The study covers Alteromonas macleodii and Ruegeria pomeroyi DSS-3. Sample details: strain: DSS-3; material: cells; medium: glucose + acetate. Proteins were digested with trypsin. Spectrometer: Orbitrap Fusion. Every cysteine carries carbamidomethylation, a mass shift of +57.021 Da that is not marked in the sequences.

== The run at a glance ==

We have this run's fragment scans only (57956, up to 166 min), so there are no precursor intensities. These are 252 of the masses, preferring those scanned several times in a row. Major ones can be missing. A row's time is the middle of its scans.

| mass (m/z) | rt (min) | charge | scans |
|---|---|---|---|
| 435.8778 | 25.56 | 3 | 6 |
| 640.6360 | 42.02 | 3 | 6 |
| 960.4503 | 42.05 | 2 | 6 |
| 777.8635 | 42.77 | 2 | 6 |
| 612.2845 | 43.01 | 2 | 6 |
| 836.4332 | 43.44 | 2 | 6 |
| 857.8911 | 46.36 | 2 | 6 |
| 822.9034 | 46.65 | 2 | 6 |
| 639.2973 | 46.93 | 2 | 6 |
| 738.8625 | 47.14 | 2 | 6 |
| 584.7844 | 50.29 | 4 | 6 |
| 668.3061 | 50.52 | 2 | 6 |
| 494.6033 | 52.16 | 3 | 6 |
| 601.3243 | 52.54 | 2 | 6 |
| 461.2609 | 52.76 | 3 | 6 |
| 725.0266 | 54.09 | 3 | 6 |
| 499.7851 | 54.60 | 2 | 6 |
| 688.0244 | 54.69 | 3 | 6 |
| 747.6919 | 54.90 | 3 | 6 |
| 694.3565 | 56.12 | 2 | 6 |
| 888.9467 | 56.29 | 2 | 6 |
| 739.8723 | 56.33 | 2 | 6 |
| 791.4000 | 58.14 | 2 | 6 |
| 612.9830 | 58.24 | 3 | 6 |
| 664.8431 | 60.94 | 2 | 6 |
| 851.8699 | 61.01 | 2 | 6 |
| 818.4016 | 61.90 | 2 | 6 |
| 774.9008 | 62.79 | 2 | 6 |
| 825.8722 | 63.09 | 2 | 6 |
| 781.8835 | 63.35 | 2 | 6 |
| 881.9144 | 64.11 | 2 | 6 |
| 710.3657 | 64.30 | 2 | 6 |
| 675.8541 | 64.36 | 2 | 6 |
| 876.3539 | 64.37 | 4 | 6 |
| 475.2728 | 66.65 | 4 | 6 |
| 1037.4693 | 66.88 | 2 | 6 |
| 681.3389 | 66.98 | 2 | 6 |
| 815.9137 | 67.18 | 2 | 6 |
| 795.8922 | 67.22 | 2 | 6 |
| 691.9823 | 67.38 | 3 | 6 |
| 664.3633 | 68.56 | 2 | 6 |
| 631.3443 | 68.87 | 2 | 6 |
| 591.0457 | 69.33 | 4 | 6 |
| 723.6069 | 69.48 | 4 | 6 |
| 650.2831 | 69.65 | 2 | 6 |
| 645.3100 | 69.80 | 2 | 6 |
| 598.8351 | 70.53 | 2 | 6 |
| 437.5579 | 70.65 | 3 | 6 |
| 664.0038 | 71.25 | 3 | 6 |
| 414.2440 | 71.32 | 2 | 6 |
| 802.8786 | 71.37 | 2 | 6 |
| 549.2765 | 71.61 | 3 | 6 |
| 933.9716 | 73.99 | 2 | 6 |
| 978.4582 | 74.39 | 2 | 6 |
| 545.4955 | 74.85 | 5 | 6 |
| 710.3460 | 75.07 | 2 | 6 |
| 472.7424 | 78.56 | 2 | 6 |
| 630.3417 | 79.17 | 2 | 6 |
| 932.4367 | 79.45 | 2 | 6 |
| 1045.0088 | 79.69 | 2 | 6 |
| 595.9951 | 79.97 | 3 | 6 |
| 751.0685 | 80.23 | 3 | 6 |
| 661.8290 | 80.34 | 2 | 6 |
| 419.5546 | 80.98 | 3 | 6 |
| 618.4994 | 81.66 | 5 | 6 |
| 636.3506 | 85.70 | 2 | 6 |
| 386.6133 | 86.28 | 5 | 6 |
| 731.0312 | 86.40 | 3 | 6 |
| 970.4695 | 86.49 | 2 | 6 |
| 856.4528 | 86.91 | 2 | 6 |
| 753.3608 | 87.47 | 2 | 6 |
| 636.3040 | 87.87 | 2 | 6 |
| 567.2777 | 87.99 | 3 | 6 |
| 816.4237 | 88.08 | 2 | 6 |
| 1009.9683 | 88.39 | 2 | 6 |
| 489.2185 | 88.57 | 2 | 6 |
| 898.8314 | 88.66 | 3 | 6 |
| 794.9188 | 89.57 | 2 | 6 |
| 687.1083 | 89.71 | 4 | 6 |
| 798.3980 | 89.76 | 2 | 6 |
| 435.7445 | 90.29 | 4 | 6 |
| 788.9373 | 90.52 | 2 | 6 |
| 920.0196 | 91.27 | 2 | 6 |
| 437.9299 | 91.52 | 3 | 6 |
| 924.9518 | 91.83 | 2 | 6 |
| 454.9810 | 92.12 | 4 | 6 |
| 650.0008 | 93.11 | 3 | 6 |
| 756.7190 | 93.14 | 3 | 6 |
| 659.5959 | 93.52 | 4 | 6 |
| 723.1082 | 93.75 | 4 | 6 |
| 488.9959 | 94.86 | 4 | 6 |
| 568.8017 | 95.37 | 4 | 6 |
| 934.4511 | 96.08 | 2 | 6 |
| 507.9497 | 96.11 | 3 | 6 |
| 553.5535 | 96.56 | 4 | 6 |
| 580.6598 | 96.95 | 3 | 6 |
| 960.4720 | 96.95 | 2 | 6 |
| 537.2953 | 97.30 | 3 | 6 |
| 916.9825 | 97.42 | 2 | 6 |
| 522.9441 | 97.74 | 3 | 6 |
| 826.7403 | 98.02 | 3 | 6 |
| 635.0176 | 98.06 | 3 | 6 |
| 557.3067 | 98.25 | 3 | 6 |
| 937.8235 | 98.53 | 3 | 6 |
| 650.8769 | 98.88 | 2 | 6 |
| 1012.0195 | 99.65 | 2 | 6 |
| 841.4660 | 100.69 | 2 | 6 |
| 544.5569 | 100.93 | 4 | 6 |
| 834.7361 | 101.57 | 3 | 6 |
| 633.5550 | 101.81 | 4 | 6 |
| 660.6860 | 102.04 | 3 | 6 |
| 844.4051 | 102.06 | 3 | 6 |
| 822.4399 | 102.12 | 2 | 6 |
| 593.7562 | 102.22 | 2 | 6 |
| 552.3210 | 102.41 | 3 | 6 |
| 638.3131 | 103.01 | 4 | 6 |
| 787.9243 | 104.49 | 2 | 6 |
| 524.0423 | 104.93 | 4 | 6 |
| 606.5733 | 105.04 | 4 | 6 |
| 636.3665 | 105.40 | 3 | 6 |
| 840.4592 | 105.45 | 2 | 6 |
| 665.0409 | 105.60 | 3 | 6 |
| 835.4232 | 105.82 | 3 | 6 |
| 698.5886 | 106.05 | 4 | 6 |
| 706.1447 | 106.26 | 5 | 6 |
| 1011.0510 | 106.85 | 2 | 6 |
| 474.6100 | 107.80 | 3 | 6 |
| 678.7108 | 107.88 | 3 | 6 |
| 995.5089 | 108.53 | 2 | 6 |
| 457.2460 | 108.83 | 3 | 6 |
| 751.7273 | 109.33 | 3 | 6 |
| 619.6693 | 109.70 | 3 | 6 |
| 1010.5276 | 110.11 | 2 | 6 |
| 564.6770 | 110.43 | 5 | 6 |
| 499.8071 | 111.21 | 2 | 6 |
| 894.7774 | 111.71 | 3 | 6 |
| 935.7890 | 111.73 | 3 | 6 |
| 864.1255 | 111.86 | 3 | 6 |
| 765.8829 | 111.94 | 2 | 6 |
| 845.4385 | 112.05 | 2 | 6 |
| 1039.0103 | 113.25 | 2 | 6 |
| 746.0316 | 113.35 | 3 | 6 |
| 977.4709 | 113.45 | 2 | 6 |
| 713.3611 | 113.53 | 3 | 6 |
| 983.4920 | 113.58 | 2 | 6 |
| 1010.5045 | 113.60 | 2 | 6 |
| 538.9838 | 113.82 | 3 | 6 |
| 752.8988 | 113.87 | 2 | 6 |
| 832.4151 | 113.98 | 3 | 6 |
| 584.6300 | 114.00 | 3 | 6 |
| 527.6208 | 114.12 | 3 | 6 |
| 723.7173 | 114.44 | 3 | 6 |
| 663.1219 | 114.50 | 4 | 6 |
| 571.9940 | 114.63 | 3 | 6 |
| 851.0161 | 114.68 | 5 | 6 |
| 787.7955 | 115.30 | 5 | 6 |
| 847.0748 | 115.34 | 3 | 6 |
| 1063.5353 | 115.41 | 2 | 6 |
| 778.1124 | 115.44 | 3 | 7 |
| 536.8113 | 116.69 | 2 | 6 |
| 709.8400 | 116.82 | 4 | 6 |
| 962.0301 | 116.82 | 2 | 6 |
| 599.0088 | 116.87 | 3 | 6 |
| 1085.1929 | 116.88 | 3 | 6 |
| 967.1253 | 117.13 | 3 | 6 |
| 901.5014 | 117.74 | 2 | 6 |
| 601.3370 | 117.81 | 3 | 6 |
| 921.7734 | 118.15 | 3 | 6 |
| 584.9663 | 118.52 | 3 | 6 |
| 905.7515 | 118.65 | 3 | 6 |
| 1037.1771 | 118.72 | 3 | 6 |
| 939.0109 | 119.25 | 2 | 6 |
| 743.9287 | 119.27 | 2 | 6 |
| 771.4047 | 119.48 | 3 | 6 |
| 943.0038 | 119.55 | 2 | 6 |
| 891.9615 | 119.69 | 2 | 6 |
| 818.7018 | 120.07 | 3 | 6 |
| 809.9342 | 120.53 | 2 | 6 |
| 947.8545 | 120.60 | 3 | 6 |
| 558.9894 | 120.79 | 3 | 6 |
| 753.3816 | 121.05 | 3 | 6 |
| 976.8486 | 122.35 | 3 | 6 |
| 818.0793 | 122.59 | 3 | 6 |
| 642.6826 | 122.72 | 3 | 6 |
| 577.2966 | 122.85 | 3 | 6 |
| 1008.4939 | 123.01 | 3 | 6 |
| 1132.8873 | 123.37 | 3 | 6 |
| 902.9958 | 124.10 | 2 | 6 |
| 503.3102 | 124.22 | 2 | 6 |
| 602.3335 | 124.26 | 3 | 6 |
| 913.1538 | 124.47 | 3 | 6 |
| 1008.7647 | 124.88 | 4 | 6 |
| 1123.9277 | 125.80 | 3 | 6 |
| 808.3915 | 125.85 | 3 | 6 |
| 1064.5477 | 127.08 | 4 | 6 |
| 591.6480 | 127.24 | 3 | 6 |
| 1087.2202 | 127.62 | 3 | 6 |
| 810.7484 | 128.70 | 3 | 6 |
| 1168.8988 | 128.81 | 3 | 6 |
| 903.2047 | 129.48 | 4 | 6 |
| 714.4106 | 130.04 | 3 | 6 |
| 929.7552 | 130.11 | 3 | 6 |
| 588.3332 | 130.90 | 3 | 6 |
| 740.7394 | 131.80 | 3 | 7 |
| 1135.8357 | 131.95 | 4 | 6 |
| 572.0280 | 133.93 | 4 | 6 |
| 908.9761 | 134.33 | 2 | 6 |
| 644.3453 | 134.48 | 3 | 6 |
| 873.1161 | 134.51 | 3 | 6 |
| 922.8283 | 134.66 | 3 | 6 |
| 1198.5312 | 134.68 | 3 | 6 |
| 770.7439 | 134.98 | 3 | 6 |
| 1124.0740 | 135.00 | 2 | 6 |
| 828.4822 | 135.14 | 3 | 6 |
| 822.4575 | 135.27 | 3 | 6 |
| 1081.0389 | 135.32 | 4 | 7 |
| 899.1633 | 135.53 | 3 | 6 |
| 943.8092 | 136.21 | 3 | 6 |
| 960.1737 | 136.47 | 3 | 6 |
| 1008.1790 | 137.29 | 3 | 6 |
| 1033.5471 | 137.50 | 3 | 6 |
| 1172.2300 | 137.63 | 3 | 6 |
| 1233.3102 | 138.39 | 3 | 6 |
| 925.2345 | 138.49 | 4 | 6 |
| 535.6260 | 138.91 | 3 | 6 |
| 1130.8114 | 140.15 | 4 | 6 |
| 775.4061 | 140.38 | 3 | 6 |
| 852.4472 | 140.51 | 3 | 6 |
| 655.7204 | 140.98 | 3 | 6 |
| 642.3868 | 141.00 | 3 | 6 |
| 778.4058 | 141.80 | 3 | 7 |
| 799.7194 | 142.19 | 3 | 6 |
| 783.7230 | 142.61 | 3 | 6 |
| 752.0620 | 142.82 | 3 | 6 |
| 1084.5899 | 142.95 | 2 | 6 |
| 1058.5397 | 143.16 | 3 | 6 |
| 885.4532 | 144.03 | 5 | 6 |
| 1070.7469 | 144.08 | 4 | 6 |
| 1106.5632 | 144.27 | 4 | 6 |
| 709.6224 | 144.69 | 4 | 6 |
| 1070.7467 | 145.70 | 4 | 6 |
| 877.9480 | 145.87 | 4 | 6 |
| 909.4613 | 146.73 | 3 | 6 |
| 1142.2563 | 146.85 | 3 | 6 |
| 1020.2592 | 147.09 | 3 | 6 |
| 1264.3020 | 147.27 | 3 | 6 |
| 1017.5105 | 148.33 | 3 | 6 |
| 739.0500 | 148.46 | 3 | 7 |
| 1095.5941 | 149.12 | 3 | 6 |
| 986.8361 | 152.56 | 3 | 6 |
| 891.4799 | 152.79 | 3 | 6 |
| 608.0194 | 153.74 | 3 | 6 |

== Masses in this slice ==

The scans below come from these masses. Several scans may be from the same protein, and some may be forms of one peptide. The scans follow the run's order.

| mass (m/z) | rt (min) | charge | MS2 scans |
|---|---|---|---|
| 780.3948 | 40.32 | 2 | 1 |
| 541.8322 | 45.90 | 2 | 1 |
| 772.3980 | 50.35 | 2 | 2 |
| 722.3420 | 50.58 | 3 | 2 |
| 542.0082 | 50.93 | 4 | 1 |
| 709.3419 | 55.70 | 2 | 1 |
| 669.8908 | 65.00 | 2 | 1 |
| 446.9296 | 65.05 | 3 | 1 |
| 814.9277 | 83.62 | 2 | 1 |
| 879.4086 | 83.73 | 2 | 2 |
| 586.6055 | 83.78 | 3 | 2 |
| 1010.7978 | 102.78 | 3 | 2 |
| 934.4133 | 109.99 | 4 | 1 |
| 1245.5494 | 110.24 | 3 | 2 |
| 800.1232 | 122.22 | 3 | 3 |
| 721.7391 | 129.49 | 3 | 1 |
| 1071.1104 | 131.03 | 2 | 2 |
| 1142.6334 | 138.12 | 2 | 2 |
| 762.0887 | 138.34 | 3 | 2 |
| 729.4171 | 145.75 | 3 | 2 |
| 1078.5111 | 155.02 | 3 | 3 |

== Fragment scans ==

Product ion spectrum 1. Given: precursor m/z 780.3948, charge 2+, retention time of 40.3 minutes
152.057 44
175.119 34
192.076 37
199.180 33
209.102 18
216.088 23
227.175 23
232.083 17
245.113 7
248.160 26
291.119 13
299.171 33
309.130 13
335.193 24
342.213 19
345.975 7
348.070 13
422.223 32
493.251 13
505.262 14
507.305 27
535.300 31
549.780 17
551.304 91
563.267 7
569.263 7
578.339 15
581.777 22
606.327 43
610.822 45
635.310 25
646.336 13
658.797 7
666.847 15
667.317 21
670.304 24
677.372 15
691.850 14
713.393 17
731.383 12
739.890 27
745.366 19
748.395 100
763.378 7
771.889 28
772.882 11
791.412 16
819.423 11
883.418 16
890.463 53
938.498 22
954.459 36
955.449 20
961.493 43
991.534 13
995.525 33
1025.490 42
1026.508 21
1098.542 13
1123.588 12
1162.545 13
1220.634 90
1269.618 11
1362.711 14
Peptide candidates:
1) LLGNHAANVTM[+15.9949]SSTK (confident, 99%)
From: 3-oxoacyl-[acyl-carrier-protein] synthase 2 (fabF, Q5LR60)
Fragment matches: 199.180 (a2) | 227.175 (b2) | 248.160 (y2) | 309.130 (int. GNH) | 335.193 (y3) | 422.223 (y4) | 505.262 (y5-CH4SO) | 507.305 (a5) | 535.300 (b5) | 549.780 (y11-CH4SO++) | 569.263 (y5) | 578.339 (a6) | 581.777 (y11++) | 606.327 (b6) | 635.310 (y13-CH4SO++) | 658.797 (y13-NH3++) | 667.317 (y13++) | 670.304 (y6) | 677.372 (b7) | 748.395 (precursor-CH4SO++) | 771.889 (precursor-NH3++) | 791.412 (b8) | 819.423 (y8-CH4SO) | 883.418 (y8) | 954.459 (y9) | 961.493 (y10-CH4SO) | 991.534 (b10) | 1025.490 (y10) | 1162.545 (y11) | 1269.618 (y13-CH4SO)

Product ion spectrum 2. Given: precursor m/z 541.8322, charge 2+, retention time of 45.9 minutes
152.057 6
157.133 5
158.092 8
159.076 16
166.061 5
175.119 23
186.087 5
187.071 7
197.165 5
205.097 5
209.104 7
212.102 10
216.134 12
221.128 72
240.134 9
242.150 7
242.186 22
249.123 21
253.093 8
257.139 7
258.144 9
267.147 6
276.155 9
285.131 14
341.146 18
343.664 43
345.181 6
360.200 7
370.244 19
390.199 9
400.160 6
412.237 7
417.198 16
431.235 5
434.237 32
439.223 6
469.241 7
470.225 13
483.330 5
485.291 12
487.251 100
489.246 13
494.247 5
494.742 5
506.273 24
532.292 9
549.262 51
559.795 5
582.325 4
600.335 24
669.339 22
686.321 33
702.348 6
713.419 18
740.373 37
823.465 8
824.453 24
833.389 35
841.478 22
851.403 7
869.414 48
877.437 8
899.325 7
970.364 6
Peptide candidates:
1) LKQILPNEK (confident, 99%)
From: Bacterial type II/III secretion system protein (SPO3087, Q5LNW6)
Fragment matches: 242.186 (b2) | 258.144 (y2-H2O) | 276.155 (y2) | 341.146 (int. PNE) | 370.244 (b3) | 390.199 (y3) | 412.237 (y7-H2O++) | 469.241 (y4-H2O) | 470.225 (y4-NH3) | 483.330 (b4) | 485.291 (y8++) | 487.251 (y4) | 582.325 (y5-H2O) | 600.335 (y5) | 713.419 (y6) | 823.465 (y7-H2O) | 824.453 (y7-NH3) | 841.478 (y7)
Looks chimeric with: DANGFIQHAHTAGGAR [z=3] - 175.119 (y1) | 187.071 (b2) | 360.200 (y4) | 431.235 (y5) | 669.339 (y7) | 877.437 (y9)

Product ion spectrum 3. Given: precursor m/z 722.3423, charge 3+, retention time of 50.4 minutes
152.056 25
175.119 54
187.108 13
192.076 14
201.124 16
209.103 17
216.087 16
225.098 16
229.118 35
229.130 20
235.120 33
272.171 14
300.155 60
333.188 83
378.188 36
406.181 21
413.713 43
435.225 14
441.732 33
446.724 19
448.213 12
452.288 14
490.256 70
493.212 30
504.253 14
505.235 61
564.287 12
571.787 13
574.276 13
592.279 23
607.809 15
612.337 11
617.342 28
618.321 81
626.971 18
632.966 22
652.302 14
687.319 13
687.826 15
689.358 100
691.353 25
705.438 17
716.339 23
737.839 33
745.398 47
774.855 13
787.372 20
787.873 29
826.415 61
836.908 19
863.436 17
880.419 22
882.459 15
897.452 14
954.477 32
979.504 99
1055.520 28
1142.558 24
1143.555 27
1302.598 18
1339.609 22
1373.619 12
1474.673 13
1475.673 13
Peptide candidates:
1) GPNHSVVTACSTGAHAIGDASR (confident, 99%)
From: 3-oxoacyl-[acyl-carrier-protein] synthase 2 (fabF, Q5LR60)
Fragment matches: 175.119 (y1) | 187.108 (int. SV) | 201.124 (int. VT) | 209.103 (int. AH) | 225.098 (int. HS) | 333.188 (y3) | 378.188 (a4) | 406.181 (b4) | 413.713 (y8++) | 448.213 (y4) | 493.212 (b5) | 505.235 (y5) | 564.287 (a6) | 571.787 (y12++) | 574.276 (b6-H2O) | 592.279 (b6) | 618.321 (y6) | 632.966 (y19+++) | 687.319 (y14++) | 687.826 (y14++ isotope) | 689.358 (y7) | 691.353 (b7) | 716.339 (precursor-H2O+++) | 737.839 (y15++) | 787.372 (y16++) | 787.873 (y16++ isotope) | 826.415 (y8) | 836.908 (y17++) | 863.436 (b9) | 880.419 (y18++) | 897.452 (y9) | 954.477 (y10) | 1055.520 (y11) | 1142.558 (y12) | 1143.555 (y12 isotope) | 1302.598 (y13) | 1339.609 (b14) | 1373.619 (y14) | 1474.673 (y15) | 1475.673 (y15 isotope)

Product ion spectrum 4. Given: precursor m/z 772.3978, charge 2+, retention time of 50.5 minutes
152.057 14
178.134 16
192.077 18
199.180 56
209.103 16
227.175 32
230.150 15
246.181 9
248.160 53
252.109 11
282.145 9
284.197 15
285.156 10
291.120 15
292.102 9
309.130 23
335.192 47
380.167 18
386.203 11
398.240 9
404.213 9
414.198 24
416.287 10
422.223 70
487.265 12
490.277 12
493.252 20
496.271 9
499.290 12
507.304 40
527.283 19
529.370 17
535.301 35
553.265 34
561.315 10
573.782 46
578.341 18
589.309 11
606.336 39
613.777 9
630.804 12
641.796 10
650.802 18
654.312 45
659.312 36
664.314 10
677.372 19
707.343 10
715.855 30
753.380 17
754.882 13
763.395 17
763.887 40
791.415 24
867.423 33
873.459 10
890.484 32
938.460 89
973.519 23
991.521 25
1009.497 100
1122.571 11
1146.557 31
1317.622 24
Compared with scan 1, this peptide measures about 15.99 Da lighter. The peaks in common include that scan's b2, b5, b6, b7, b8, y2, y3 and y4. Shifted by that mass: scan 1's y5 to 553.265, y6 to 654.312, y8 to 867.423, y9 to 938.460, y10 to 1009.497.
Peptide candidates:
1) LLGNHAANVTMSSTK (confident, 99%)
From: 3-oxoacyl-[acyl-carrier-protein] synthase 2 (fabF, Q5LR60)
Fragment matches: 199.180 (a2) | 209.103 (int. HA) | 227.175 (b2) | 230.150 (y2-H2O) | 248.160 (y2) | 252.109 (int. NH) | 284.197 (b3) | 285.156 (int. LGN) | 309.130 (int. GNH) | 335.192 (y3) | 380.167 (int. GNHA) | 386.203 (int. ANVT) | 398.240 (b4) | 404.213 (y4-H2O) | 422.223 (y4) | 487.265 (b10-H2O++) | 496.271 (b10++) | 507.304 (a5) | 535.301 (b5) | 553.265 (y5) | 573.782 (y11++) | 578.341 (a6) | 589.309 (b6-NH3) | 606.336 (b6) | 630.804 (y12++) | 650.802 (y13-NH3++) | 654.312 (y6) | 659.312 (y13++) | 677.372 (b7) | 707.343 (y14-NH3++) | 715.855 (y14++) | 753.380 (y7) | 763.395 (precursor-H2O++) | 763.887 (precursor-NH3++) | 791.415 (b8) | 867.423 (y8) | 873.459 (b9-NH3) | 890.484 (b9) | 938.460 (y9) | 973.519 (b10-H2O) | 1009.497 (y10) | 1122.571 (b11) | 1146.557 (y11) | 1317.622 (y13)

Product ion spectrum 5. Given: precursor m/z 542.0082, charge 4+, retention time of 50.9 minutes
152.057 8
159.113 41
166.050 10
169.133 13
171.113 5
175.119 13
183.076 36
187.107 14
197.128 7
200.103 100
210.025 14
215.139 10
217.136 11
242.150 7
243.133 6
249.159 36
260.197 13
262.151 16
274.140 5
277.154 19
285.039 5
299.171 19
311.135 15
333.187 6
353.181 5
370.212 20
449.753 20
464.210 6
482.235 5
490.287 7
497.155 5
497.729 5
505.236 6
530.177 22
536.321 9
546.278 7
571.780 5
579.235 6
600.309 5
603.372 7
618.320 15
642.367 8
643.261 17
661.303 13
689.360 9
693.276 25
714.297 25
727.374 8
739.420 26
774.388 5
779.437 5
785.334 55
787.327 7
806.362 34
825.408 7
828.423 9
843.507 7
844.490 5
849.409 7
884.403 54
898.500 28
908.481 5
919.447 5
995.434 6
The same neutral mass as scan 3, in a different charge state and at about the same time. The peaks in common include scan 3's y1, y3, y5, y6, y7 and y12++.
Peptide candidates:
1) GPNHSVVTACSTGAHAIGDASR (fairly confident, 90%)
From: 3-oxoacyl-[acyl-carrier-protein] synthase 2 (fabF, Q5LR60)
Fragment matches: 175.119 (y1) | 262.151 (y2) | 333.187 (y3) | 505.236 (y5) | 571.780 (y12++) | 600.309 (y6-H2O) | 618.320 (y6) | 661.303 (b14-H2O++) | 689.360 (y7) | 774.388 (b8-H2O)
Looks chimeric with: SVSAHLTELK [z=2] - 187.107 (b2) | 260.197 (y2) | 274.140 (b3) | 482.235 (b5) | 490.287 (y4) | 603.372 (y5) | 825.408 (b8) | 898.500 (y8)

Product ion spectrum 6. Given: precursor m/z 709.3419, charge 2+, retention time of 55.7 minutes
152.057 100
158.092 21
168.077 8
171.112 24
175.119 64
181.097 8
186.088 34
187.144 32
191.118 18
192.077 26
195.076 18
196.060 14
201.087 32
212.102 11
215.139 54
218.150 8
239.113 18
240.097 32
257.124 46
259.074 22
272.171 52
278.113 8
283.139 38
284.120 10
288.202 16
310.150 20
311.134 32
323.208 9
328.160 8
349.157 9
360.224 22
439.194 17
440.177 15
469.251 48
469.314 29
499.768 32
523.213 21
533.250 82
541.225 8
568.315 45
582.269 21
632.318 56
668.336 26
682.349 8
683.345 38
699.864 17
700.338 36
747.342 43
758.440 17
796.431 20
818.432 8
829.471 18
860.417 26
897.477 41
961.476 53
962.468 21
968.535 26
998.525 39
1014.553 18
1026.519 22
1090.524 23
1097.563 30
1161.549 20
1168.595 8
Peptide candidates:
1) QGAAETLDVPM[+15.9949]NR (confident, 99%)
From: Bacterial type II/III secretion system protein (SPO3087, Q5LNW6)
Fragment matches: 158.092 (a2) | 168.077 (b2-H2O) | 175.119 (y1) | 186.088 (b2) | 239.113 (b3-H2O) | 240.097 (b3-NH3) | 257.124 (b3) | 310.150 (b4-H2O) | 311.134 (b4-NH3) | 328.160 (b4) | 439.194 (b5-H2O) | 440.177 (b5-NH3) | 469.251 (y4-CH4SO) | 533.250 (y4) | 541.225 (b6-NH3) | 568.315 (y5-CH4SO) | 632.318 (y5) | 683.345 (y6-CH4SO) | 700.338 (precursor-H2O++) | 747.342 (y6) | 796.431 (y7-CH4SO) | 860.417 (y7) | 897.477 (y8-CH4SO) | 961.476 (y8) | 1026.519 (y9-CH4SO) | 1090.524 (y9) | 1097.563 (y10-CH4SO) | 1161.549 (y10) | 1168.595 (y11-CH4SO)

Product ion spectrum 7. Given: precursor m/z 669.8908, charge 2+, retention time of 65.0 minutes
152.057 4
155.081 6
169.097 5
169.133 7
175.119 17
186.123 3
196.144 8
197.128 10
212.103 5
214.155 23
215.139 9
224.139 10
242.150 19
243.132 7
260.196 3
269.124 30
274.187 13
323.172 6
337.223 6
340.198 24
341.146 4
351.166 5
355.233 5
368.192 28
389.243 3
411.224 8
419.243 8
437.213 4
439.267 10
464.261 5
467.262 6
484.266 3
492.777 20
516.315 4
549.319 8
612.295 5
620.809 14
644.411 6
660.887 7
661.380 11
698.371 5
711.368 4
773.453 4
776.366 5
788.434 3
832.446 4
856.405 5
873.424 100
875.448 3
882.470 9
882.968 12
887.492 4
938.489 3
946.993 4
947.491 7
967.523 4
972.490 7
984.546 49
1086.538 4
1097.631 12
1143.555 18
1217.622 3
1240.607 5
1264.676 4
Peptide candidates:
1) QILPNEKIEVR (confident, 99%)
From: Bacterial type II/III secretion system protein (SPO3087, Q5LNW6)
Fragment matches: 175.119 (y1) | 214.155 (a2) | 224.139 (b2-H2O) | 242.150 (b2) | 274.187 (y2) | 337.223 (b3-H2O) | 341.146 (int. PNE) | 355.233 (b3) | 484.266 (y8-NH3++) | 492.777 (y8++) | 516.315 (y4) | 549.319 (y9++) | 644.411 (y5) | 660.887 (precursor-H2O++) | 661.380 (precursor-NH3++) | 711.368 (int. PNEKIE) | 773.453 (y6) | 887.492 (y7) | 967.523 (y8-NH3) | 984.546 (y8) | 1097.631 (y9)
Looks chimeric with: VPGNVPNQDMLR [z=2] - 197.128 (b2) | 368.192 (b4) | 419.243 (y3) | 467.262 (b5) | 776.366 (y6) | 873.424 (y7) | 972.490 (y8) | 1086.538 (y9) | 1143.555 (y10) | 1240.607 (y11)

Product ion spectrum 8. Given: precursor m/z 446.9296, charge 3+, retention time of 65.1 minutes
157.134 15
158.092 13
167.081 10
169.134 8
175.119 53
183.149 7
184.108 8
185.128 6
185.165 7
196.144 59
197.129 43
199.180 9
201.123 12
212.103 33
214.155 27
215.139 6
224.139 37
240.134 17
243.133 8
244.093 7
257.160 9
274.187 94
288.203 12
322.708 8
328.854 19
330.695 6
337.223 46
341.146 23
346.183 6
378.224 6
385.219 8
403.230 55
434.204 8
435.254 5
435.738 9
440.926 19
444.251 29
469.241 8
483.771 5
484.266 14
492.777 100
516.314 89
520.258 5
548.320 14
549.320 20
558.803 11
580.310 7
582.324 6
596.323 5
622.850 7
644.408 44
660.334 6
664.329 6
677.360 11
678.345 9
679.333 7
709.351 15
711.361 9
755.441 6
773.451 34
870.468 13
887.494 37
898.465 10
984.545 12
Same neutral mass as scan 7, in a different charge state and at about the same time. Shared peaks include scan 7's y2, y4, y5, y6, y7, y8, y8++ and y9++.
Peptide candidates:
1) QILPNEKIEVR (confident, 99%)
From: Bacterial type II/III secretion system protein (SPO3087, Q5LNW6)
Fragment matches: 158.092 (y1-NH3) | 175.119 (y1) | 184.108 (int. PN-CO) | 212.103 (int. PN) | 214.155 (a2) | 215.139 (int. IE-CO) | 224.139 (b2-H2O) | 243.133 (int. IE) | 244.093 (int. NE) | 257.160 (y2-NH3) | 274.187 (y2) | 322.708 (y5++) | 328.854 (y8+++) | 337.223 (b3-H2O) | 341.146 (int. PNE) | 378.224 (y6-H2O++) | 385.219 (y3-H2O) | 403.230 (y3) | 435.738 (y7-NH3++) | 440.926 (precursor-H2O+++) | 444.251 (y7++) | 469.241 (int. PNEK) | 483.771 (y8-H2O++) | 484.266 (y8-NH3++) | 492.777 (y8++) | 516.314 (y4) | 548.320 (b5-H2O) | 549.320 (y9++) | 582.324 (int. PNEKI) | 644.408 (y5) | 677.360 (b6-H2O) | 678.345 (b6-NH3) | 755.441 (y6-H2O) | 773.451 (y6) | 870.468 (y7-NH3) | 887.494 (y7) | 984.545 (y8)

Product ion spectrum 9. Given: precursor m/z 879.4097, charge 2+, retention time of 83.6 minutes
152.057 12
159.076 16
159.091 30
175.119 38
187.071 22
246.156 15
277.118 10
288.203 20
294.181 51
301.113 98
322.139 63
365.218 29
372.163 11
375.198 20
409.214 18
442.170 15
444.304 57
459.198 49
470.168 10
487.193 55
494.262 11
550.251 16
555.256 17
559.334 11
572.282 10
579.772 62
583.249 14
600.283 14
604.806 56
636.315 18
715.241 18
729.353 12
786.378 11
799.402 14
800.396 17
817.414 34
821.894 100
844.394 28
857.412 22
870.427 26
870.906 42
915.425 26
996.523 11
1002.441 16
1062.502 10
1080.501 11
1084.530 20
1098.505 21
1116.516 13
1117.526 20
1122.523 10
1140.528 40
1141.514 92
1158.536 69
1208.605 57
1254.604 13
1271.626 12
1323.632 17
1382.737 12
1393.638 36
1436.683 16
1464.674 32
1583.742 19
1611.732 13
Peptide candidates:
1) DANWLPEDEEDRLR (confident, 99%)
From: 3-oxoacyl-[acyl-carrier-protein] synthase 2 (fabF, Q5LR60)
Fragment matches: 159.076 (a2) | 159.091 (immonium W) | 175.119 (y1) | 187.071 (b2) | 288.203 (y2) | 301.113 (b3) | 444.304 (y3) | 459.198 (a4) | 470.168 (b4-NH3) | 487.193 (b4) | 559.334 (y4) | 572.282 (a5) | 579.772 (y9++) | 583.249 (b5-NH3) | 600.283 (b5) | 636.315 (y10++) | 715.241 (int. PEDEED) | 729.353 (y11++) | 786.378 (y12++) | 799.402 (y6-H2O) | 800.396 (y6-NH3) | 817.414 (y6) | 821.894 (y13++) | 915.425 (y7-NH3) | 1140.528 (y9-H2O) | 1141.514 (y9-NH3) | 1158.536 (y9) | 1254.604 (y10-NH3) | 1271.626 (y10)

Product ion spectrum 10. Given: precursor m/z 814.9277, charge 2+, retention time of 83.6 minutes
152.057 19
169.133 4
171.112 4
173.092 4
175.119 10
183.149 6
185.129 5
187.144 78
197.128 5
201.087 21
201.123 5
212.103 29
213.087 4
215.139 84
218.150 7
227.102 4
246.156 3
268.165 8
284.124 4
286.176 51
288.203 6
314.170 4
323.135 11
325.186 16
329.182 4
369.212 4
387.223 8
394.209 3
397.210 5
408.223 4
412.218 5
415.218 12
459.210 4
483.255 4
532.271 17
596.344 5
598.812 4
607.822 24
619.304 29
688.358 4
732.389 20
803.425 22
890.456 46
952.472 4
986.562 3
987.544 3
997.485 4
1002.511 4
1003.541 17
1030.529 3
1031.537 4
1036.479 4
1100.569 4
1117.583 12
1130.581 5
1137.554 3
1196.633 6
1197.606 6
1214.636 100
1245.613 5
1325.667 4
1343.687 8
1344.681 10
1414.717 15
Peptide candidates:
1) TLAEPNLSALSGQEAK (confident, 99%)
From: Bacterial type II/III secretion system protein (SPO3087, Q5LNW6)
Fragment matches: 173.092 (int. AE-CO) | 185.129 (int. LA) | 187.144 (a2) | 197.128 (b2-H2O) | 201.087 (int. AE) | 201.123 (y2-NH3) | 212.103 (int. PN) | 215.139 (b2) | 218.150 (y2) | 227.102 (int. EP) | 268.165 (b3-H2O) | 286.176 (b3) | 314.170 (int. LAE) | 325.186 (int. PNL) | 329.182 (y3-H2O) | 387.223 (a4) | 397.210 (b4-H2O) | 412.218 (int. PNLS) | 415.218 (b4) | 483.255 (int. PNLSA) | 532.271 (y5) | 596.344 (int. PNLSAL) | 598.812 (y12-H2O++) | 607.822 (y12++) | 619.304 (y6) | 732.389 (y7) | 803.425 (y8) | 890.456 (y9) | 1003.541 (y10) | 1117.583 (y11) | 1196.633 (y12-H2O) | 1197.606 (y12-NH3) | 1214.636 (y12) | 1325.667 (y13-H2O) | 1343.687 (y13) | 1344.681 (y13 isotope) | 1414.717 (y14)

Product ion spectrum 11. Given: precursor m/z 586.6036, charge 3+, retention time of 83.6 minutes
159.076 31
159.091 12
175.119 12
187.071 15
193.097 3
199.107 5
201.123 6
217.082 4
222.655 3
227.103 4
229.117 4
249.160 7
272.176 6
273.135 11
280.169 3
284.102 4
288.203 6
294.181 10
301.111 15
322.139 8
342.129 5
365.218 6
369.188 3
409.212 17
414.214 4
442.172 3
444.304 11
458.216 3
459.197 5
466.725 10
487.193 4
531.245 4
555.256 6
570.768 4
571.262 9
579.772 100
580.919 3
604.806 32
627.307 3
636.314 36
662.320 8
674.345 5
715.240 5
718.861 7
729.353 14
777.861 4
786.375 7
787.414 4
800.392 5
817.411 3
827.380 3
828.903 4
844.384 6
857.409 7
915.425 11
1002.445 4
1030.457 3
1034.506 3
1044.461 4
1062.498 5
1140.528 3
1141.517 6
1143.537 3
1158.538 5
Same neutral mass as scan 9, at another charge and at about the same time. The peaks in common include that scan's y2, y3, y6, y9, y9++, y10++, y11++ and y12++.
Peptide candidates:
1) DANWLPEDEEDRLR (fairly confident, 90%)
From: 3-oxoacyl-[acyl-carrier-protein] synthase 2 (fabF, Q5LR60)
Fragment matches: 159.076 (a2) | 159.091 (immonium W) | 175.119 (y1) | 187.071 (b2) | 199.107 (int. PE-CO) | 222.655 (y3++) | 227.103 (int. PE) | 280.169 (y4++) | 288.203 (y2) | 301.111 (b3) | 342.129 (int. PED) | 409.212 (y6++) | 414.214 (int. NWL) | 444.304 (y3) | 458.216 (y7-NH3++) | 459.197 (a4) | 466.725 (y7++) | 487.193 (b4) | 531.245 (y8++) | 570.768 (y9-H2O++) | 571.262 (y9-NH3++) | 579.772 (y9++) | 627.307 (y10-H2O++) | 636.314 (y10++) | 715.240 (int. PEDEED) | 729.353 (y11++) | 777.861 (y12-NH3++) | 786.375 (y12++) | 800.392 (y6-NH3) | 817.411 (y6) | 1044.461 (y8-NH3) | 1140.528 (y9-H2O) | 1141.517 (y9-NH3) | 1158.538 (y9)

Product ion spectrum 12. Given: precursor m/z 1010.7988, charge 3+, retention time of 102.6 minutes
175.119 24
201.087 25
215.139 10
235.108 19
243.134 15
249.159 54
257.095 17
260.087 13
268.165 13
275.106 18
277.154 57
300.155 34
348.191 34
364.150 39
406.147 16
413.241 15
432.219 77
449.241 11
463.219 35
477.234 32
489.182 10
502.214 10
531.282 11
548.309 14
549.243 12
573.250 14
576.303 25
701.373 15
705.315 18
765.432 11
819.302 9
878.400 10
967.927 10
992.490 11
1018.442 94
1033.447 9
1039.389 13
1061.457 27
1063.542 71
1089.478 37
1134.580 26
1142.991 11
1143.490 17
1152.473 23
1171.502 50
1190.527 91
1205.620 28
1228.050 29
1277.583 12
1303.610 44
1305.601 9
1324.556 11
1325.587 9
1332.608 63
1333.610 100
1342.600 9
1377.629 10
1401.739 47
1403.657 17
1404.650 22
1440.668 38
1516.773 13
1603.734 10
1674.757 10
Peptide candidates:
1) IYAEVLGYGMSGDAYHITAPSETGDGAER (confident, 99%)
From: 3-oxoacyl-[acyl-carrier-protein] synthase 2 (fabF, Q5LR60)
Fragment matches: 175.119 (y1) | 201.087 (int. AE) | 215.139 (int. IT) | 235.108 (int. YA) | 249.159 (a2) | 260.087 (int. SGD) | 277.154 (b2) | 300.155 (int. AEV) | 348.191 (b3) | 364.150 (int. YAE) | 413.241 (int. AEVL) | 432.219 (y4) | 449.241 (a4) | 463.219 (int. YAEV) | 477.234 (b4) | 548.309 (a5) | 576.303 (b5) | 705.315 (y7) | 1018.442 (y10) | 1061.457 (y21++) | 1089.478 (y11) | 1142.991 (y22++) | 1143.490 (y22++ isotope) | 1171.502 (y23++) | 1190.527 (y12) | 1228.050 (y24++) | 1277.583 (y25++) | 1303.610 (y13) | 1377.629 (y27++) | 1440.668 (y14) | 1603.734 (y15) | 1674.757 (y16)
Looks chimeric with: IESGDLAPEDILTDENMR [z=2] - 243.134 (b2) | 502.214 (b5) | 549.243 (y4) | 878.400 (y7) | 1332.608 (y11)

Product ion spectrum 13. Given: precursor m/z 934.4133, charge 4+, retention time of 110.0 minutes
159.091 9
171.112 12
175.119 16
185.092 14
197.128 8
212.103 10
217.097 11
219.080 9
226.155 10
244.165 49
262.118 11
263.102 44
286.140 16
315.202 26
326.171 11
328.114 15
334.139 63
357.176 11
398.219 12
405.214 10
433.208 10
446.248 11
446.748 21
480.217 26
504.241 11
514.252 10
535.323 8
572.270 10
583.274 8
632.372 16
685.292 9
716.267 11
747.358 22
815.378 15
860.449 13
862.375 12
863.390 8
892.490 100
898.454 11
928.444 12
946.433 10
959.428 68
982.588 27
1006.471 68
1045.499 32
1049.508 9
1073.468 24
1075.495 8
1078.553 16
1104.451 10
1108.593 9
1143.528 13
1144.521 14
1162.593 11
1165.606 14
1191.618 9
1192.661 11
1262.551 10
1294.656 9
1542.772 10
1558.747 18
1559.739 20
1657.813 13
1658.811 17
Peptide candidates:
1) FDAVASGVTTTYACEVPRGDGSDGTFNPDDWMAPK (fairly confident, 90%)
From: 3-oxoacyl-[acyl-carrier-protein] synthase 2 (fabF, Q5LR60)
Fragment matches: 159.091 (immonium W) | 226.155 (y2-H2O) | 244.165 (y2) | 263.102 (b2) | 286.140 (int. DAV) | 315.202 (y3) | 326.171 (int. EVP) | 328.114 (int. PDD) | 334.139 (b3) | 357.176 (int. DAVA) | 405.214 (a4) | 433.208 (b4) | 480.217 (y8++) | 504.241 (b5) | 716.267 (int. PDDWMA) | 862.375 (y7) | 959.428 (y8) | 1073.468 (y9)

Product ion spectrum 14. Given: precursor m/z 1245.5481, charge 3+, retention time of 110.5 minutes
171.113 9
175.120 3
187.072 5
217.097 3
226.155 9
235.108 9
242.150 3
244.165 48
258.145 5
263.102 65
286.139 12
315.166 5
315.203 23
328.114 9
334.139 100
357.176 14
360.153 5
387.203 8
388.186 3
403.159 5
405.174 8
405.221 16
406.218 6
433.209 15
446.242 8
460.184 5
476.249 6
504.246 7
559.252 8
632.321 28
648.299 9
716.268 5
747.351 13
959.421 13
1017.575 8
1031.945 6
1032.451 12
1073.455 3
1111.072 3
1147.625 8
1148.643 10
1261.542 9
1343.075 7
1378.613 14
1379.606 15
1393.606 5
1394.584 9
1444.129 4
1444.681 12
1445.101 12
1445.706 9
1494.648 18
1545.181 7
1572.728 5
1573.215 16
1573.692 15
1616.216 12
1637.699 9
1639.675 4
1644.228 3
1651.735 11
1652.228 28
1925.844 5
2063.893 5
Same neutral mass as scan 13, at another charge. Shared peaks include scan 13's b2, b3, b4, b5, y2, y3, y8 and y9.
Peptide candidates:
1) FDAVASGVTTTYACEVPRGDGSDGTFNPDDWMAPK (confident, 99%)
From: 3-oxoacyl-[acyl-carrier-protein] synthase 2 (fabF, Q5LR60)
Fragment matches: 171.113 (int. AV) | 187.072 (int. DA) | 226.155 (y2-H2O) | 235.108 (a2) | 242.150 (int. AVA) | 244.165 (y2) | 258.145 (int. VAS) | 263.102 (b2) | 286.139 (int. DAV) | 315.166 (int. VASG) | 315.203 (y3) | 328.114 (int. PDD) | 334.139 (b3) | 357.176 (int. DAVA) | 433.209 (b4) | 446.242 (y4) | 460.184 (int. ACEV) | 476.249 (a5) | 504.246 (b5) | 632.321 (y5) | 648.299 (b7) | 716.268 (int. PDDWMA) | 747.351 (y6) | 959.421 (y8) | 1031.945 (y19++) | 1032.451 (y19++ isotope) | 1073.455 (y9) | 1261.542 (y23++) | 1343.075 (y24++) | 1378.613 (y12) | 1379.606 (b27-H2O++) | 1393.606 (y25++) | 1444.129 (y26++) | 1494.648 (b29++) | 1573.692 (b15) | 1616.216 (y30++) | 1637.699 (y15) | 1651.735 (y31++) | 1652.228 (y31++ isotope)

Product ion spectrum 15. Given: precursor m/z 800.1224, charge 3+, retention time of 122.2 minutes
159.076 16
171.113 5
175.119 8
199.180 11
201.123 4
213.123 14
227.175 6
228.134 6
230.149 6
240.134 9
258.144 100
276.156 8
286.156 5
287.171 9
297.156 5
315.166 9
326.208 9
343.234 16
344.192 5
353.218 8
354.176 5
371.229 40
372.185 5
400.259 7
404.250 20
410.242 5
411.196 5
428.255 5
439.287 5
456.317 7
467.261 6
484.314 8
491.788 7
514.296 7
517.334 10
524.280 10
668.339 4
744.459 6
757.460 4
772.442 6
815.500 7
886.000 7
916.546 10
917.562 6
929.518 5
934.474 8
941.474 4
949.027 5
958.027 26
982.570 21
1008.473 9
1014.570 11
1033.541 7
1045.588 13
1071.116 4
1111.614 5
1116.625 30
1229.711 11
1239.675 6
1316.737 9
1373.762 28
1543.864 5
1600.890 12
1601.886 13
Peptide candidates:
1) TGVLIGSGIGGLGSIAETANLIKEK (confident, 99%)
From: 3-oxoacyl-[acyl-carrier-protein] synthase 2 (fabF, Q5LR60)
Fragment matches: 159.076 (b2) | 171.113 (int. IG) | 199.180 (int. LI-CO) | 201.123 (int. SI) | 227.175 (int. LI) | 228.134 (int. NL) | 230.149 (a3) | 240.134 (b3-H2O) | 258.144 (b3) | 276.156 (y2) | 315.166 (int. IGSG) | 343.234 (a4) | 353.218 (b4-H2O) | 371.229 (b4) | 404.250 (y3) | 456.317 (a5) | 484.314 (b5) | 514.296 (y9-H2O++) | 517.334 (y4) | 744.459 (y6) | 772.442 (y15++) | 815.500 (y7) | 886.000 (y18++) | 916.546 (y8) | 929.518 (y19++) | 949.027 (y20-H2O++) | 958.027 (y20++) | 1014.570 (y21++) | 1045.588 (y9) | 1071.116 (y22++) | 1116.625 (y10) | 1229.711 (y11) | 1316.737 (y12) | 1373.762 (y13) | 1543.864 (y15) | 1600.890 (y16) | 1601.886 (y16 isotope)

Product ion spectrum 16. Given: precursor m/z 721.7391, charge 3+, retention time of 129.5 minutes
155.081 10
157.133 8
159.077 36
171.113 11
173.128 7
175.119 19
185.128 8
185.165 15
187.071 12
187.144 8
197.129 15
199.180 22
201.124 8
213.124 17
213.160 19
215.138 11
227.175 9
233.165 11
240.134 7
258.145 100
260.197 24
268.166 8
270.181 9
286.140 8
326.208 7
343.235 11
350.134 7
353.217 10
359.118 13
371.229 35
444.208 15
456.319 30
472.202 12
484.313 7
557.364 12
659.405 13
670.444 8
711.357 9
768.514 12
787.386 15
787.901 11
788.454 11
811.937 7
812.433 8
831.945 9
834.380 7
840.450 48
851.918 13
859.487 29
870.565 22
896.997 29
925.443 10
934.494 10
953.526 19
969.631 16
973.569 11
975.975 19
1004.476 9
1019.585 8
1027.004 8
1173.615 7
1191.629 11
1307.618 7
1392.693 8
Peptide candidates: unknown

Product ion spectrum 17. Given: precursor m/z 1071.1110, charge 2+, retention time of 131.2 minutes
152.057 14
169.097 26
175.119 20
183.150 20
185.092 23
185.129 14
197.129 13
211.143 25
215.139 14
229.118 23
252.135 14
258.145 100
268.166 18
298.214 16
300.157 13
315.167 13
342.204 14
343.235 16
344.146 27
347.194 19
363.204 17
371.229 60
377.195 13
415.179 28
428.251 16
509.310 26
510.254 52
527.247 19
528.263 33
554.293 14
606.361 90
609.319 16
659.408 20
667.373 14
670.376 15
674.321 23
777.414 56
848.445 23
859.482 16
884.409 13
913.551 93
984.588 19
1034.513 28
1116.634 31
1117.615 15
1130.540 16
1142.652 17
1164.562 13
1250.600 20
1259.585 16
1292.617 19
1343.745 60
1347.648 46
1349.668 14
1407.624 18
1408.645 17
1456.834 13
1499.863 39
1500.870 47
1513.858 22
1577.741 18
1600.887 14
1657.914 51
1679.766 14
Against scan 15, this peptide measures about 257.14 Da lighter. Recurring here: scan 15's b3 and b4. Shifted by that mass: that scan's y8 to 659.408 (y6 here), y10 to 859.482 (y8 here), y13 to 1116.634 (y11 here), y16 to 1343.745 (y14 here).
Peptide candidates:
1) TGVLIGSGIGGLGSIAETANLIK (fairly confident, 90%)
From: 3-oxoacyl-[acyl-carrier-protein] synthase 2 (fabF, Q5LR60)
Fragment matches: 258.145 (b3) | 315.167 (int. IGSG) | 343.235 (a4) | 371.229 (b4) | 659.408 (y6) | 667.373 (b8-H2O) | 859.482 (y8) | 1116.634 (y11) | 1343.745 (y14) | 1456.834 (y15) | 1513.858 (y16) | 1600.887 (y17) | 1657.914 (y18)
Looks chimeric with: ALIDDLPLFSAAPPLPPPAPK [z=2] - 185.129 (b2) | 298.214 (b3) | 509.310 (y5) | 528.263 (b5) | 606.361 (y6) | 913.551 (y9) | 984.588 (y10) | 1142.652 (y12) | 1499.863 (y15)

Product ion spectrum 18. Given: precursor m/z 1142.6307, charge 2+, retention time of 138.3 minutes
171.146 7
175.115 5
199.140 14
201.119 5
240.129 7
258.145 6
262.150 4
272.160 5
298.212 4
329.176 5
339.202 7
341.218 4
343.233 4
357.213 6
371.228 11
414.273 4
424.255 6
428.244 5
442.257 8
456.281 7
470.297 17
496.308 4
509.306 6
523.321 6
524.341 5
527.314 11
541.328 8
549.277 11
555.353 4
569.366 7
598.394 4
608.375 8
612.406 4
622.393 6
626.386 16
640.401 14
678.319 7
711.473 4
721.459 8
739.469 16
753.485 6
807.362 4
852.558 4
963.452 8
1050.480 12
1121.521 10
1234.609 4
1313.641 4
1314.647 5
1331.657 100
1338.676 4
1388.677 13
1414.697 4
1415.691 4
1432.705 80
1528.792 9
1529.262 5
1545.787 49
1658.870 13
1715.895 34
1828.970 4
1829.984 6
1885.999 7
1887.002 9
Peptide candidates:
1) VVVTGLGLITPLASGVEETWSR (confident, 99%)
From: 3-oxoacyl-[acyl-carrier-protein] synthase 2 (fabF, Q5LR60)
Fragment matches: 258.145 (int. VTG) | 262.150 (y2) | 272.160 (int. TGL) | 298.212 (b3) | 341.218 (int. GLGL) | 357.213 (int. VVTG) | 371.228 (int. VTGL) | 456.281 (b5) | 549.277 (y4) | 569.366 (b6) | 598.394 (a7) | 608.375 (b7-H2O) | 626.386 (b7) | 678.319 (y5) | 711.473 (a8) | 721.459 (b8-H2O) | 739.469 (b8) | 807.362 (y6) | 852.558 (b9) | 963.452 (y8) | 1050.480 (y9) | 1121.521 (y10) | 1234.609 (y11) | 1313.641 (y12-H2O) | 1314.647 (y12-H2O isotope) | 1331.657 (y12) | 1414.697 (y13-H2O) | 1415.691 (y13-H2O isotope) | 1432.705 (y13) | 1545.787 (y14) | 1658.870 (y15) | 1715.895 (y16) | 1828.970 (y17) | 1829.984 (y17 isotope) | 1885.999 (y18) | 1887.002 (y18 isotope)

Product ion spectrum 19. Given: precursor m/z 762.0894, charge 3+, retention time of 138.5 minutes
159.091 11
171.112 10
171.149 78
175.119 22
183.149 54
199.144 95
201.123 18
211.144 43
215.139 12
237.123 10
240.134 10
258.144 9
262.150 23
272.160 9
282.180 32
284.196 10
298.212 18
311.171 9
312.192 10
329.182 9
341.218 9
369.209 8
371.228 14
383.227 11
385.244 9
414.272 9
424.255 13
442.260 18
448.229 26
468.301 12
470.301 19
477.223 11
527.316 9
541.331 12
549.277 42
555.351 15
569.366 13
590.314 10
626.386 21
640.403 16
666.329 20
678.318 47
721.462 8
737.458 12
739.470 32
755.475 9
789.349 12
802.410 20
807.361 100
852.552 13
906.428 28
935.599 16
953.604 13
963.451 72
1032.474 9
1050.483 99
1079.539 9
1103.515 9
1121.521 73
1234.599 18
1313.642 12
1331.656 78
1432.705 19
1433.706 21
Same neutral mass as scan 18, in a different charge state and at about the same time. Shared peaks include that scan's y5, y6, y8, y9, y10, y11, y12 and y13.
Peptide candidates:
1) VVVTGLGLITPLASGVEETWSR (confident, 99%)
From: 3-oxoacyl-[acyl-carrier-protein] synthase 2 (fabF, Q5LR60)
Fragment matches: 159.091 (immonium W) | 171.112 (int. GL) | 171.149 (a2) | 175.119 (y1) | 183.149 (int. PL-CO) | 199.144 (b2) | 201.123 (int. VT) | 211.144 (int. PL) | 215.139 (int. IT) | 240.134 (int. VTG-H2O) | 258.144 (int. VTG) | 262.150 (y2) | 272.160 (int. TGL) | 282.180 (int. PLA) | 284.196 (int. LGL) | 298.212 (b3) | 312.192 (int. ITP) | 329.182 (int. TGLG) | 341.218 (int. GLGL) | 371.228 (int. VTGL) | 383.227 (int. TPLA) | 385.244 (int. GLIT) | 448.229 (y3) | 549.277 (y4) | 569.366 (b6) | 626.386 (b7) | 666.329 (y12++) | 678.318 (y5) | 721.462 (b8-H2O) | 739.470 (b8) | 789.349 (y6-H2O) | 807.361 (y6) | 852.552 (b9) | 906.428 (y7) | 935.599 (b10-H2O) | 953.604 (b10) | 963.451 (y8) | 1032.474 (y9-H2O) | 1050.483 (y9) | 1103.515 (y10-H2O) | 1121.521 (y10) | 1234.599 (y11) | 1313.642 (y12-H2O) | 1331.656 (y12) | 1432.705 (y13) | 1433.706 (y13 isotope)

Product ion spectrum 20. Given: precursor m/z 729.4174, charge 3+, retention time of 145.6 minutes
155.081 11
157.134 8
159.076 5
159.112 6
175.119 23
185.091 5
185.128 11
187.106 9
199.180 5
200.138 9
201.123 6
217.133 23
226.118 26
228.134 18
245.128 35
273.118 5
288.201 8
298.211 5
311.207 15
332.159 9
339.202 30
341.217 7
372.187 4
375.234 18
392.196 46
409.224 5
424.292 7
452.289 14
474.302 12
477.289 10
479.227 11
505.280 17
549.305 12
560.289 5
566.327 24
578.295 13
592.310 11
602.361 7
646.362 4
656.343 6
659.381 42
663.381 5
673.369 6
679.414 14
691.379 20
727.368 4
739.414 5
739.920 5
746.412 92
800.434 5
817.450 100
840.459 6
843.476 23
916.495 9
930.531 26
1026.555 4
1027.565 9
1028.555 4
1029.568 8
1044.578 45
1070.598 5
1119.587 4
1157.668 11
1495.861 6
Peptide candidates:
1) VSPFFIPGALINLASGQVSIR (confident, 99%)
From: 3-oxoacyl-[acyl-carrier-protein] synthase 2 (fabF, Q5LR60)
Fragment matches: 155.081 (int. PG) | 157.134 (int. AL-CO) | 159.076 (int. AS) | 159.112 (a2) | 175.119 (y1) | 185.091 (int. SP) | 185.128 (int. AL) | 187.106 (b2) | 200.138 (int. IN-CO) | 201.123 (int. SI) | 217.133 (int. PF-CO) | 226.118 (int. PGA) | 228.134 (int. IN) | 245.128 (int. PF) | 273.118 (int. SGQ) | 288.201 (y2) | 298.211 (int. ALI) | 332.159 (int. SPF) | 339.202 (int. IPGA) | 341.217 (int. LIN) | 372.187 (int. SGQV) | 375.234 (y3) | 392.196 (int. PFF) | 409.224 (y8++) | 474.302 (y4) | 479.227 (int. SPFF) | 505.280 (int. PFFI) | 560.289 (b5-H2O) | 566.327 (int. PGALIN) | 578.295 (b5) | 602.361 (y5) | 659.381 (y6) | 663.381 (a6) | 673.369 (b6-H2O) | 691.379 (b6) | 739.920 (y15-NH3++) | 746.412 (y7) | 817.450 (y8) | 916.495 (b9) | 930.531 (y9) | 1029.568 (b10) | 1044.578 (y10) | 1157.668 (y11) | 1495.861 (y15)

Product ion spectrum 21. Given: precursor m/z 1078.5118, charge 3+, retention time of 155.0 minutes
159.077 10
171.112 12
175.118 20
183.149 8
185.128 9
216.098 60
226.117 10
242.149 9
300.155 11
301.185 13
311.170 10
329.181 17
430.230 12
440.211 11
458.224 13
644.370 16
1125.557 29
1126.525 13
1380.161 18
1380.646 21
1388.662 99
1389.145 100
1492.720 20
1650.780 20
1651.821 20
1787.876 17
Peptide candidates:
1) SAGLEPSDLDYINAHGTSTMADTIELGAVER (fairly confident, 90%)
From: 3-oxoacyl-[acyl-carrier-protein] synthase 2 (fabF, Q5LR60)
Fragment matches: 159.077 (b2) | 171.112 (int. GL) | 175.118 (y1) | 216.098 (b3) | 242.149 (int. AGL) | 300.155 (int. GLE) | 301.185 (a4) | 311.170 (b4-H2O) | 329.181 (b4) | 430.230 (a5) | 440.211 (b5-H2O) | 458.224 (b5) | 644.370 (y6) | 1380.161 (y26-NH3++) | 1380.646 (b27++) | 1388.662 (y26++) | 1492.720 (y14) | 1650.780 (y16) | 1787.876 (y17)

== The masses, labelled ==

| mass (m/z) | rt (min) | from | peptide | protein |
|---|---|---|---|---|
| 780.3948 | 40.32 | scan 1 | LLGNHAANVTM[+15.9949]SSTK | fabF |
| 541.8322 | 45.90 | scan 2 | LKQILPNEK | Bacterial type II/III secretion system protein (Q5LNW6) |
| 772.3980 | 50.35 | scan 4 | LLGNHAANVTMSSTK | fabF |
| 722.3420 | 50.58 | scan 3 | GPNHSVVTACSTGAHAIGDASR | fabF |
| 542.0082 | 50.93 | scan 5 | GPNHSVVTACSTGAHAIGDASR | fabF |
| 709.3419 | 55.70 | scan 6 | QGAAETLDVPM[+15.9949]NR | Bacterial type II/III secretion system protein (Q5LNW6) |
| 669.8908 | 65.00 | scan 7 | QILPNEKIEVR | Bacterial type II/III secretion system protein (Q5LNW6) |
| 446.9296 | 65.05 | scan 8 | QILPNEKIEVR | Bacterial type II/III secretion system protein (Q5LNW6) |
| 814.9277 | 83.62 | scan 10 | TLAEPNLSALSGQEAK | Bacterial type II/III secretion system protein (Q5LNW6) |
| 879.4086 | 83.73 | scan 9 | DANWLPEDEEDRLR | fabF |
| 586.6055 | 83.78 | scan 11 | DANWLPEDEEDRLR | fabF |
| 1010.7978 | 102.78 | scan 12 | IYAEVLGYGMSGDAYHITAPSETGDGAER | fabF |
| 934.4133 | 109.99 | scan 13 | FDAVASGVTTTYACEVPRGDGSDGTFNPDDWMAPK | fabF |
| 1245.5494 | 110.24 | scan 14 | FDAVASGVTTTYACEVPRGDGSDGTFNPDDWMAPK | fabF |
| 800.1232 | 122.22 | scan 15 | TGVLIGSGIGGLGSIAETANLIKEK | fabF |
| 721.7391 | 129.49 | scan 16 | unassigned | - |
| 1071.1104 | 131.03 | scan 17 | TGVLIGSGIGGLGSIAETANLIK | fabF |
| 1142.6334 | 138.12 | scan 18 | VVVTGLGLITPLASGVEETWSR | fabF |
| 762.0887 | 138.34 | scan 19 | VVVTGLGLITPLASGVEETWSR | fabF |
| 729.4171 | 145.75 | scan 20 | VSPFFIPGALINLASGQVSIR | fabF |
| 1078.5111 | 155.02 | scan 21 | SAGLEPSDLDYINAHGTSTMADTIELGAVER | fabF |

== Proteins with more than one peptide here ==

- Scans 1, 3, 4, 5, 9, 11, 12, 13, 14, 15, 17, 18, 19, 20 and 21: 10 peptides of 3-oxoacyl-[acyl-carrier-protein] synthase 2 (fabF, Q5LR60). These scans cover residues 4-25, 39-73, 95-133, 138-158, 163-184, 263-291 and 299-344 of its 421 residues.
- Scans 2, 6, 7, 8 and 10: 4 peptides of Bacterial type II/III secretion system protein (SPO3087, Q5LNW6). These scans cover residues 42-54, 125-137 and 267-282 of its 475 residues.